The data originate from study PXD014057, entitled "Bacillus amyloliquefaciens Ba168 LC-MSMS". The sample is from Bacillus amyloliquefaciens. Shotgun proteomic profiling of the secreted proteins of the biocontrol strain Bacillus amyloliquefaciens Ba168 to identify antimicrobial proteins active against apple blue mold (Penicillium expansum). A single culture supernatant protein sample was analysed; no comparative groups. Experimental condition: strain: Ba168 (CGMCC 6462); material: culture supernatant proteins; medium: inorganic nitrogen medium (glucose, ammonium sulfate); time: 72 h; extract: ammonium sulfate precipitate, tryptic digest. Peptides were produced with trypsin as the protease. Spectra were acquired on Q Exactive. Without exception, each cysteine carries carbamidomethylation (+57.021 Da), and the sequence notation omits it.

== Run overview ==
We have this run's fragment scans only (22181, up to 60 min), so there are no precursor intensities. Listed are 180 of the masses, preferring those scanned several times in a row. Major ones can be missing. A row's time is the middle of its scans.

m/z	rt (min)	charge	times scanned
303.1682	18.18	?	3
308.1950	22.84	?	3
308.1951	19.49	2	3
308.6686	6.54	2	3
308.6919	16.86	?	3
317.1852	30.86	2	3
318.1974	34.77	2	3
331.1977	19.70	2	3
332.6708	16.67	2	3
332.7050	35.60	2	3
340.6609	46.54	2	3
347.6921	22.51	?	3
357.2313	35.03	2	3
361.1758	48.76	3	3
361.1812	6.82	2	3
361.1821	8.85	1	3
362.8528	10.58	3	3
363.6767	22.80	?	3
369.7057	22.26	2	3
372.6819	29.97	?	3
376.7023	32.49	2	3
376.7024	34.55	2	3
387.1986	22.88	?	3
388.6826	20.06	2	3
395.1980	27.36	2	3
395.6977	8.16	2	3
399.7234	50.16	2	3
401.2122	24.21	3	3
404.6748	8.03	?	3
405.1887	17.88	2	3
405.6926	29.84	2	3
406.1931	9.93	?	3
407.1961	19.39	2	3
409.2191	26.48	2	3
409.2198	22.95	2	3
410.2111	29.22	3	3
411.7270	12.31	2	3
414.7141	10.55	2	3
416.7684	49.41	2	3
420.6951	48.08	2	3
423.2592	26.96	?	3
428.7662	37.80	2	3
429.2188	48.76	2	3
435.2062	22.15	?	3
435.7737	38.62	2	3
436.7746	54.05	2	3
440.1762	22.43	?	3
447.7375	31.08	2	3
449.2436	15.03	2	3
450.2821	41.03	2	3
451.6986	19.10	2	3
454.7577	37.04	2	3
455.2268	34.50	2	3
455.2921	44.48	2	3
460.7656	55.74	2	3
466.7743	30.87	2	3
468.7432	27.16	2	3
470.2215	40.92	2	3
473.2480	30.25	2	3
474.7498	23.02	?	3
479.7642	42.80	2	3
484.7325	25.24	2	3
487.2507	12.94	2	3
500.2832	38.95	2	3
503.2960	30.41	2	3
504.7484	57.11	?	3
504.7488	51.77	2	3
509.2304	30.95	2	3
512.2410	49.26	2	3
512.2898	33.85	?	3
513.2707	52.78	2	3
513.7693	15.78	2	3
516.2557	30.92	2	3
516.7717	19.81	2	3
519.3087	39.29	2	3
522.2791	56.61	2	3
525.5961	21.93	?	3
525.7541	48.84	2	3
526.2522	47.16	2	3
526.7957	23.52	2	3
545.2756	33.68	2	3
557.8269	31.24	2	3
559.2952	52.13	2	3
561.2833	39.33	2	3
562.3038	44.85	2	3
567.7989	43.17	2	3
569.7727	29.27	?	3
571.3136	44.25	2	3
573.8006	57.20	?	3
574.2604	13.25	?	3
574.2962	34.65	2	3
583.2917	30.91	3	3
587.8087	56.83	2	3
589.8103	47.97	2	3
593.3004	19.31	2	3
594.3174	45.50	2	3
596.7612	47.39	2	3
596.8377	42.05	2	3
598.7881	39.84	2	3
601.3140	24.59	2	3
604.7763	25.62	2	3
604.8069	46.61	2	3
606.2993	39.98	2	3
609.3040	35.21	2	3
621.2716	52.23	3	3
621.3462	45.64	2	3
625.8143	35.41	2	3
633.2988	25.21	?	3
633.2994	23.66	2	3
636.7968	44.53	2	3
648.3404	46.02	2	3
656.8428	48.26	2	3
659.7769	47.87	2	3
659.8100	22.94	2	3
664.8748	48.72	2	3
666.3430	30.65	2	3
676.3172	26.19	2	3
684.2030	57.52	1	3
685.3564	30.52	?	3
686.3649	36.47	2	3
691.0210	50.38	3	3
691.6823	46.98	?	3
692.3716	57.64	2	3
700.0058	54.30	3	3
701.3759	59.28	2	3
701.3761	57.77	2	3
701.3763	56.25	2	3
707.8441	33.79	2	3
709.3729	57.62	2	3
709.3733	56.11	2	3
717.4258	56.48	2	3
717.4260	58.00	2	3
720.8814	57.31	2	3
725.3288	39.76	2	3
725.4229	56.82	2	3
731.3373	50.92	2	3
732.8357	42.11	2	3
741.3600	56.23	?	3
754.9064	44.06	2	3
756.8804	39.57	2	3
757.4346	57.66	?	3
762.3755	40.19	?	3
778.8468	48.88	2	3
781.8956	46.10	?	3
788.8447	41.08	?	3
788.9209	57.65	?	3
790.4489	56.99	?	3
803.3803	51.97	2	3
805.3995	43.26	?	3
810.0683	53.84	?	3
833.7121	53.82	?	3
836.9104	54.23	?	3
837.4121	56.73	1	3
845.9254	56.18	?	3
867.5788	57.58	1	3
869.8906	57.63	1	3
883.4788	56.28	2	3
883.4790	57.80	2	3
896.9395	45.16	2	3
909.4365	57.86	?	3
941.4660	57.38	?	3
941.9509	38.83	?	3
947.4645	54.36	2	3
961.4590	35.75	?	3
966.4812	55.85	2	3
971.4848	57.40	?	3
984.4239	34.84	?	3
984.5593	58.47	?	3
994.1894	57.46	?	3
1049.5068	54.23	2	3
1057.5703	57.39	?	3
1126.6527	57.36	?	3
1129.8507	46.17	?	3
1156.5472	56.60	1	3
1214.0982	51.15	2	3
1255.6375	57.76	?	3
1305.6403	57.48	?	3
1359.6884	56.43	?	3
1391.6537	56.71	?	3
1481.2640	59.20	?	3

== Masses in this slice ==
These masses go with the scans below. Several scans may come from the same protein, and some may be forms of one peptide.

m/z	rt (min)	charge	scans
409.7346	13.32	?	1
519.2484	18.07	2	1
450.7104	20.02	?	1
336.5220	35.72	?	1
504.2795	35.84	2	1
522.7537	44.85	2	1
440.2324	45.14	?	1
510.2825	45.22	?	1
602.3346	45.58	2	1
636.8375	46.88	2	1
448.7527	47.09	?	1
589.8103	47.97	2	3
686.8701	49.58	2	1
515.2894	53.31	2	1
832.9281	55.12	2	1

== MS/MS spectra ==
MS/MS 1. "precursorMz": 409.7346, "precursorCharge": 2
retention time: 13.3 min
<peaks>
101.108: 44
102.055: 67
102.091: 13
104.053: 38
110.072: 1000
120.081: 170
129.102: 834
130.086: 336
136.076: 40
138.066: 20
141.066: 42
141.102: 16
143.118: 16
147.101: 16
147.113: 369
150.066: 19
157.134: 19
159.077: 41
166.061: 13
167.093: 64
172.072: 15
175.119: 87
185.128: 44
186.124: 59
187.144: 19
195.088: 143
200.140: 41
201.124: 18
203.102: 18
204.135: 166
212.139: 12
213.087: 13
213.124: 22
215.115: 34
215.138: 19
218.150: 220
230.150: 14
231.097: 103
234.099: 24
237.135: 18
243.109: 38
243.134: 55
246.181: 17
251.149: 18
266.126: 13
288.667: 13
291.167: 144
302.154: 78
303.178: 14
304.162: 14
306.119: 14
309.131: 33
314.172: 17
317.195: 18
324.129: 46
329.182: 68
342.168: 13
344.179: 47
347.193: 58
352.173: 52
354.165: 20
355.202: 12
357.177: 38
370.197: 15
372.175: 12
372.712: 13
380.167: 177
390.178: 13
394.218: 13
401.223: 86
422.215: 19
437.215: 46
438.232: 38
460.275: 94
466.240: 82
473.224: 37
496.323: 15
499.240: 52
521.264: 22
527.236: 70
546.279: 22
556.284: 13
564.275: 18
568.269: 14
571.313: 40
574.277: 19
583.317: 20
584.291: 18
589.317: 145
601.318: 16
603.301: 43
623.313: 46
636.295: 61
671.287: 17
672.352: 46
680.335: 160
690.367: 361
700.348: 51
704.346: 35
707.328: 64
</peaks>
Candidate: KTELEAK (0.99)
Source protein: Septum formation initiator (divIVA, A0A0D7XWA5)
Marked peaks:
147.113: y1
218.150: y2
347.193: y3
460.275: y4
589.317: y5
690.367: y6
230.150: b2
601.318: b5
672.352: b6
129.102: y1-H2O
130.086: y1-NH3
200.140: y2-H2O
201.124: y2-NH3
329.182: y3-H2O
571.313: y5-H2O
212.139: b2-H2O
213.124: b2-NH3
342.168: b3-NH3
583.317: b5-H2O
584.291: b5-NH3
101.108: a1
401.223: precursor-NH3++
314.172: int LEA
344.179: int TEL
354.165: int ELE-H2O
372.175: int ELE
473.224: int TELE
102.055: imm E
Another precursor seems to contribute: HGGGAFSGK, 2+, precursor 409.20. Ions: b2 195.088, y2 204.135, y3 291.167, b4 309.131, b5 380.167, y4 438.232, b6 527.236, y7 623.313, b8 671.287, y8 680.335

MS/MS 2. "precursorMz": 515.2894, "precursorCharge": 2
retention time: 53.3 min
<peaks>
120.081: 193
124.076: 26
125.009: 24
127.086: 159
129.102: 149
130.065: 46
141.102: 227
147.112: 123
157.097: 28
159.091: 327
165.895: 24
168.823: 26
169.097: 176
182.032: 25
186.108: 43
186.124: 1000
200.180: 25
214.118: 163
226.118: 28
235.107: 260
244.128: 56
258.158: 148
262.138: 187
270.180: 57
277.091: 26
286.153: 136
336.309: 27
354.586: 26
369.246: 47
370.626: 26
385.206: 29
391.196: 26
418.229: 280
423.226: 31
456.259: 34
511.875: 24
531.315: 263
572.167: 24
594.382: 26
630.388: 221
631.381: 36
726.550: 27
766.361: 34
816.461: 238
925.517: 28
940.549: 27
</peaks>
Candidate: NVWVIGVDK (0.99)
Source protein: BMP family protein (PV946_18385, A0AAP3YHJ6)
Marked peaks:
147.112: y1
262.138: y2
418.229: y4
531.315: y5
630.388: y6
816.461: y7
214.118: b2
129.102: y1-H2O
244.128: y2-H2O
186.124: a2
157.097: int GV
258.158: int VW-CO
270.180: int VIG
286.153: int VW
385.206: int IGVD
456.259: int WVIG
159.091: imm W

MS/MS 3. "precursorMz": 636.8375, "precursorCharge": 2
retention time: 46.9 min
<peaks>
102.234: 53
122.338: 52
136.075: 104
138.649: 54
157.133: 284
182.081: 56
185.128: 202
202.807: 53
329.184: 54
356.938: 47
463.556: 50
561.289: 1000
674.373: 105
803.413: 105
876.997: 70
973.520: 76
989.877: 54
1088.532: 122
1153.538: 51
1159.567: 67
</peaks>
Candidate: IADGLEIPSTEK (0.99)
Source protein: BMP family protein (PV946_18385, A0AAP3YHJ6)
Marked peaks:
561.289: y5
674.373: y6
803.413: y7
973.520: y9
1088.532: y10
1159.567: y11
185.128: b2
157.133: a2

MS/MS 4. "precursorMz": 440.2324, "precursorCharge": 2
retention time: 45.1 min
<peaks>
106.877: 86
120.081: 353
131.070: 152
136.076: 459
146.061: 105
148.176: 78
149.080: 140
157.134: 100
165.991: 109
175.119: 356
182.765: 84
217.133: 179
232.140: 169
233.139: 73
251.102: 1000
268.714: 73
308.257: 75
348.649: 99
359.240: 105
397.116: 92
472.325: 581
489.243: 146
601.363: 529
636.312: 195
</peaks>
Candidate: DYEIALR (0.95)
Source protein: Septum formation initiator (divIVA, A0A0D7XWA5)
Marked peaks:
175.119: y1
359.240: y3
472.325: y4
601.363: y5
251.102: a2
136.076: imm Y

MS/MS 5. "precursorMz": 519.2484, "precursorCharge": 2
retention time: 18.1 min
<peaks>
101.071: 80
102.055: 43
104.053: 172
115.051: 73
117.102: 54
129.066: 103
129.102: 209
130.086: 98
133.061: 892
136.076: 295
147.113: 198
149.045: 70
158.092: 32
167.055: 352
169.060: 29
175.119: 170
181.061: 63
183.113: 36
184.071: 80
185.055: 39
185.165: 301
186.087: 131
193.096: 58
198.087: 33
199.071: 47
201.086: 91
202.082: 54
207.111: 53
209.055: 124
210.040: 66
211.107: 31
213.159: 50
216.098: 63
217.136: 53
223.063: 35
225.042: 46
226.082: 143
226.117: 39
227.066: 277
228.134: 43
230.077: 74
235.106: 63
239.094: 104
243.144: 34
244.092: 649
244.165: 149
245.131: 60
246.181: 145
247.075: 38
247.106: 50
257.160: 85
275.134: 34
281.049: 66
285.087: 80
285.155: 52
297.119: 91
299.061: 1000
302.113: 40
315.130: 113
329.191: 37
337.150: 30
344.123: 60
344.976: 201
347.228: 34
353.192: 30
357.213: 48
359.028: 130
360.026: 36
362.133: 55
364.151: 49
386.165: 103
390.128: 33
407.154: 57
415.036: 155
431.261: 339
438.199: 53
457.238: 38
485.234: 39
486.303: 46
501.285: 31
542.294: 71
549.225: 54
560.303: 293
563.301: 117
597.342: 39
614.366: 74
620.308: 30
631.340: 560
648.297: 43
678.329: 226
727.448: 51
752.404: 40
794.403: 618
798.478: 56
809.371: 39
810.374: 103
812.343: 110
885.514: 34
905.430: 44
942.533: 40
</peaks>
Candidate: DQYAEGQVK (0.99)
Source protein: BMP family protein (PV946_18385, A0AAP3YHJ6)
Marked peaks:
147.113: y1
246.181: y2
431.261: y4
560.303: y5
631.340: y6
794.403: y7
244.092: b2
407.154: b3
129.102: y1-H2O
130.086: y1-NH3
357.213: y3-NH3
542.294: y5-H2O
905.430: y8-NH3
226.082: b2-H2O
227.066: b2-NH3
390.128: b3-NH3
216.098: a2
285.155: int GQV
297.119: int EGQ-H2O
315.130: int EGQ
364.151: int YAE
386.165: int AEGQ
101.071: imm Q
102.055: imm E
136.076: imm Y

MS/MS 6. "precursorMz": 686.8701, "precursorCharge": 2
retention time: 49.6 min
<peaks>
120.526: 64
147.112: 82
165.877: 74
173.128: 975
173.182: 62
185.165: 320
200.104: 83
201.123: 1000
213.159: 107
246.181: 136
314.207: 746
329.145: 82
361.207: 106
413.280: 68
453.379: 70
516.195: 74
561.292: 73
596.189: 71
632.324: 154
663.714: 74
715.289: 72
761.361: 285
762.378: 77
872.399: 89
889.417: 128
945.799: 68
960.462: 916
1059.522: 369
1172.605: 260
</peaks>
Candidate: SILVAQEAAEDVK (0.99)
Source protein: Septum formation initiator (divIVA, A0A0D7XWA5)
Marked peaks:
147.112: y1
246.181: y2
361.207: y3
561.292: y5
632.324: y6
761.361: y7
889.417: y8
960.462: y9
1059.522: y10
1172.605: y11
201.123: b2
314.207: b3
413.280: b4
872.399: y8-NH3
173.128: a2
185.165: int LV-CO
200.104: int AQ
213.159: int LV
329.145: int AQE

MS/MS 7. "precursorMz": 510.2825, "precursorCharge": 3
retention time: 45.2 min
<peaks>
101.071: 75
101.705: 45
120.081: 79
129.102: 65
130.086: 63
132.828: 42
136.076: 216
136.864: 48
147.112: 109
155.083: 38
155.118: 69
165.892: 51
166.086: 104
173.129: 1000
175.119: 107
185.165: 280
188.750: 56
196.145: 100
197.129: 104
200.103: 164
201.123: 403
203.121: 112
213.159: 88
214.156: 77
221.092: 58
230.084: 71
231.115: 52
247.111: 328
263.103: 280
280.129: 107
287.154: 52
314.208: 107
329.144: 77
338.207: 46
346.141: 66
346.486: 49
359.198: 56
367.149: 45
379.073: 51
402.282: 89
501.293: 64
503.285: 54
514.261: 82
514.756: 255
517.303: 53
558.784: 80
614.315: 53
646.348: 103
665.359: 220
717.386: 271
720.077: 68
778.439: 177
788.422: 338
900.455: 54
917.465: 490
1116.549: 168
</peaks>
Compared with scan 6, this peptide measures about 156.10 Da heavier. The peaks in common include that scan's b2 and b3. Moved by the same mass: scan 6's y2 to 402.282 (y3 here), y3 to 517.303 (y4 here), y5 to 717.386 (y6 here), y6 to 788.422 (y7 here), y7 to 917.465 (y8 here).
Candidate: SILVAQEAAEDVKR (0.99)
Source protein: Septum formation initiator (divIVA, A0A0D7XWA5)
Marked peaks:
175.119: y1
402.282: y3
517.303: y4
646.348: y5
717.386: y6
359.198: y6++
788.422: y7
917.465: y8
1116.549: y10
558.784: y10++
201.123: b2
314.208: b3
900.455: y8-NH3
514.261: y9-H2O++
514.756: y9-NH3++
173.129: a2
185.165: int LV-CO
200.103: int AQ
213.159: int LV
329.144: int AQE
101.071: imm Q

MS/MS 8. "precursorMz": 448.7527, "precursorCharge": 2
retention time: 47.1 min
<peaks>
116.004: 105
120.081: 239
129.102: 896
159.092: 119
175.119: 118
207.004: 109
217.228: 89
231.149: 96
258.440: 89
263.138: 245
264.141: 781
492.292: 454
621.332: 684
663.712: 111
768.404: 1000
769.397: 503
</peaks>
Candidate: KFEIGFR (0.99)
Source protein: BMP family protein (PV946_18385, A0AAP3YHJ6)
Marked peaks:
175.119: y1
492.292: y4
621.332: y5
768.404: y6
120.081: imm F

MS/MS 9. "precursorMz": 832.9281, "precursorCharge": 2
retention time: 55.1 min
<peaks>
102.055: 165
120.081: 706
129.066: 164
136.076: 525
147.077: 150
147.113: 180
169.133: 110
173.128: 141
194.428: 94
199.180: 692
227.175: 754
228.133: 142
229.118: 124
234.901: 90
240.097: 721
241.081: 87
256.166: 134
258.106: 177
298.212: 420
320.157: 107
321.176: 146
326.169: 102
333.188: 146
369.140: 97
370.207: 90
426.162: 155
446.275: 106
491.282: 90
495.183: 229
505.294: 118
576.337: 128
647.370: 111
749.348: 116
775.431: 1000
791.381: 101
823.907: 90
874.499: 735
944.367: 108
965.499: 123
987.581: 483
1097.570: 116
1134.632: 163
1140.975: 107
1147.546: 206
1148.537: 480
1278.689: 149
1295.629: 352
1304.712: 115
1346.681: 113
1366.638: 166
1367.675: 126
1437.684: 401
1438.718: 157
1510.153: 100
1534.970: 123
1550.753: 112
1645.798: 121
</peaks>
Candidate: EQEGSFLVGAAAALSSK (0.99)
Source protein: BMP family protein (PV946_18385, A0AAP3YHJ6)
Marked peaks:
147.113: y1
321.176: y3
505.294: y5
576.337: y6
647.370: y7
775.431: y9
874.499: y10
987.581: y11
1134.632: y12
1278.689: y14
258.106: b2
240.097: b2-H2O
241.081: b2-NH3
369.140: b3-H2O
426.162: b4-H2O
102.055: a1
823.907: precursor-H2O++
129.066: int GA
228.133: int VGA
256.166: int AAL
120.081: imm F

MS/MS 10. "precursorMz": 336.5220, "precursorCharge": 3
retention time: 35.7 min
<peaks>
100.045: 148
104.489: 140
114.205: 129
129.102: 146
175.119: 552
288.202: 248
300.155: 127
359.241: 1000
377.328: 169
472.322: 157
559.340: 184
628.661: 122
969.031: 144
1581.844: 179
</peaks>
Against scan 4, this peptide measures about 128.09 Da heavier. Recurring here: that scan's y1, y3 and y4.
Candidate: KDYEIALR (0.99)
Source protein: Septum formation initiator (divIVA, A0A0D7XWA5)
Marked peaks:
175.119: y1
288.202: y2
359.241: y3
472.322: y4

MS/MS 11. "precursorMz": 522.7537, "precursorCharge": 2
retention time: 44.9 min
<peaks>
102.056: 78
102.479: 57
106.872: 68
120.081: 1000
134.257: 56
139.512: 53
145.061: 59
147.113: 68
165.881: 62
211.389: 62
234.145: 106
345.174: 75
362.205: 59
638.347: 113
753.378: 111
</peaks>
Candidate: SGFDYLQSK (0.99)
Source protein: BMP family protein (PV946_18385, A0AAP3YHJ6)
Marked peaks:
147.113: y1
234.145: y2
362.205: y3
638.347: y5
753.378: y6
145.061: b2
345.174: y3-NH3
120.081: imm F

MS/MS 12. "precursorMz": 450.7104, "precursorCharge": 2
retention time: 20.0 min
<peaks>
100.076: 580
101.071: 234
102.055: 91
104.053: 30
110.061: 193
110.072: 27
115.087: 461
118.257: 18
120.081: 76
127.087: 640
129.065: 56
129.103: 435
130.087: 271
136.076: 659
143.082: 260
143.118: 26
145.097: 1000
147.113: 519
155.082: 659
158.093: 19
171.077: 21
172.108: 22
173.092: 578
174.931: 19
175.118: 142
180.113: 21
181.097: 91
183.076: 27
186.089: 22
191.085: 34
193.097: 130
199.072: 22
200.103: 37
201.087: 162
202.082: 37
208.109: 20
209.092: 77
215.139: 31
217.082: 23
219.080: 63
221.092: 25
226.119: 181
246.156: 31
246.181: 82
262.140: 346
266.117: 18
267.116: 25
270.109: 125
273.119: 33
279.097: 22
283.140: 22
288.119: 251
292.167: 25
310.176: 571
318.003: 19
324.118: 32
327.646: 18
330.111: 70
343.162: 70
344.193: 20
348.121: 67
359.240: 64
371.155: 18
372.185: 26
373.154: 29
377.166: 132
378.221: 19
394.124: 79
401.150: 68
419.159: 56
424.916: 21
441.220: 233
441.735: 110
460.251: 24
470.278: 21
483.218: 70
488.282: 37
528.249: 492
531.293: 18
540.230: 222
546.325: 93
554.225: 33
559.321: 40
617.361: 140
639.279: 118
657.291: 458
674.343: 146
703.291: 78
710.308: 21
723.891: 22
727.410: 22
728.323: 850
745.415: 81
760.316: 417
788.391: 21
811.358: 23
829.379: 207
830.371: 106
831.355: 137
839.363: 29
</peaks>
Candidate: ATAESMYK (0.99)
Source protein: BMP family protein (PV946_18385, A0AAP3YHJ6)
Marked peaks:
147.113: y1
310.176: y2
441.220: y3
528.249: y4
657.291: y5
728.323: y6
829.379: y7
173.092: b2
129.103: y1-H2O
130.087: y1-NH3
292.167: y2-H2O
639.279: y5-H2O
155.082: b2-H2O
226.119: b3-H2O
145.097: a2
183.076: int AE-H2O
191.085: int SM-CO
199.072: int ES-H2O
201.087: int AE
217.082: int ES
219.080: int SM
270.109: int AES-H2O
288.119: int AES
330.111: int ESM-H2O
348.121: int ESM
419.159: int AESM
102.055: imm E
104.053: imm M
136.076: imm Y
Another precursor seems to contribute: AAGYYDDK, 2+, precursor 451.70. Ions: b2 143.082, b3 200.103, y2 262.140, y3 377.166, y4 540.230, y5 703.291, y6 760.316, y7 831.355

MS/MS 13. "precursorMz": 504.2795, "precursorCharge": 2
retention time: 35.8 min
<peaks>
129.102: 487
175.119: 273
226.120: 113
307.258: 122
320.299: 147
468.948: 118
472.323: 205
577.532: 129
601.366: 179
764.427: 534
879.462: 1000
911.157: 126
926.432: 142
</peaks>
Against scan 4, this peptide measures about 128.09 Da heavier. Shared peaks include scan 4's y1, y4 and y5.
Candidate: KDYEIALR (0.99)
Source protein: Septum formation initiator (divIVA, A0A0D7XWA5)
Marked peaks:
175.119: y1
472.323: y4
601.366: y5
764.427: y6
879.462: y7
226.120: b2-H2O

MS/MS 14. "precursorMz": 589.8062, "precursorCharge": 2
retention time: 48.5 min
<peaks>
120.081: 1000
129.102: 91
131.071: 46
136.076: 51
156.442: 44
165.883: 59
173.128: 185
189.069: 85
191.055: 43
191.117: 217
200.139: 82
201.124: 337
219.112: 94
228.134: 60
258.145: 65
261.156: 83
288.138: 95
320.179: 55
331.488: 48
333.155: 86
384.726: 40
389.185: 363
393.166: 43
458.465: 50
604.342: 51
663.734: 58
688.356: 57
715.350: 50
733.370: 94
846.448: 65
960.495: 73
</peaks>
Candidate: FANIEETLNK (0.75)
Source protein: Septum formation initiator (divIVA, A0A0D7XWA5), if the peptide is right
Marked peaks:
261.156: y2
733.370: y6
846.448: y7
960.495: y8
219.112: b2
333.155: b3
129.102: y1-H2O
191.117: a2
200.139: int NI-CO
228.134: int NI
120.081: imm F

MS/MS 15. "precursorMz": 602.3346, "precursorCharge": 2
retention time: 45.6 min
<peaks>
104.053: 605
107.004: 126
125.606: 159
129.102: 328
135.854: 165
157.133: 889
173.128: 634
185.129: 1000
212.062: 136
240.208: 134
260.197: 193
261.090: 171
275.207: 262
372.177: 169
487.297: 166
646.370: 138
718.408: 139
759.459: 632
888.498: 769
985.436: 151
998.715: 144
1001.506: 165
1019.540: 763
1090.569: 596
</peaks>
Candidate: IAMEIEELKK (0.99)
Source protein: Septum formation initiator (divIVA, A0A0D7XWA5)
Marked peaks:
275.207: y2
646.370: y5
759.459: y6
888.498: y7
1019.540: y8
1090.569: y9
185.129: b2
129.102: y1-H2O
157.133: a2
261.090: int ME
372.177: int EIE
104.053: imm M

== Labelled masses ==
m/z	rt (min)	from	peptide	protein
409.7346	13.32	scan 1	KTELEAK	divIVA
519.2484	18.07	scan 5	DQYAEGQVK	BMP family protein (A0AAP3YHJ6)
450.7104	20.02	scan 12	ATAESMYK	BMP family protein (A0AAP3YHJ6)
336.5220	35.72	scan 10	KDYEIALR	divIVA
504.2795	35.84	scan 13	KDYEIALR	divIVA
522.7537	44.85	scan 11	SGFDYLQSK	BMP family protein (A0AAP3YHJ6)
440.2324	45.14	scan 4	DYEIALR	divIVA
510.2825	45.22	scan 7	SILVAQEAAEDVKR	divIVA
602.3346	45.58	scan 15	IAMEIEELKK	divIVA
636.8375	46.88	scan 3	IADGLEIPSTEK	BMP family protein (A0AAP3YHJ6)
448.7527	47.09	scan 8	KFEIGFR	BMP family protein (A0AAP3YHJ6)
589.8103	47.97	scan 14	FANIEETLNK (uncertain)	divIVA, if the peptide is right
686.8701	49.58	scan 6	SILVAQEAAEDVK	divIVA
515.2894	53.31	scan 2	NVWVIGVDK	BMP family protein (A0AAP3YHJ6)
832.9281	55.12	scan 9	EQEGSFLVGAAAALSSK	BMP family protein (A0AAP3YHJ6)

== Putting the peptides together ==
- Scans 1, 4, 6, 7, 10, 13 and 15: 6 peptides of Septum formation initiator (divIVA, A0A0D7XWA5). These scans cover residues 34-41, 43-49, 70-83 and 114-123 of its 164 residues. Scan 14 may belong here too.
- Scans 2, 3, 5, 8, 9, 11 and 12: 7 peptides of BMP family protein (PV946_18385, A0AAP3YHJ6). These scans cover residues 75-83, 145-161, 178-184, 212-219, 251-268 and 338-349 of its 357 residues.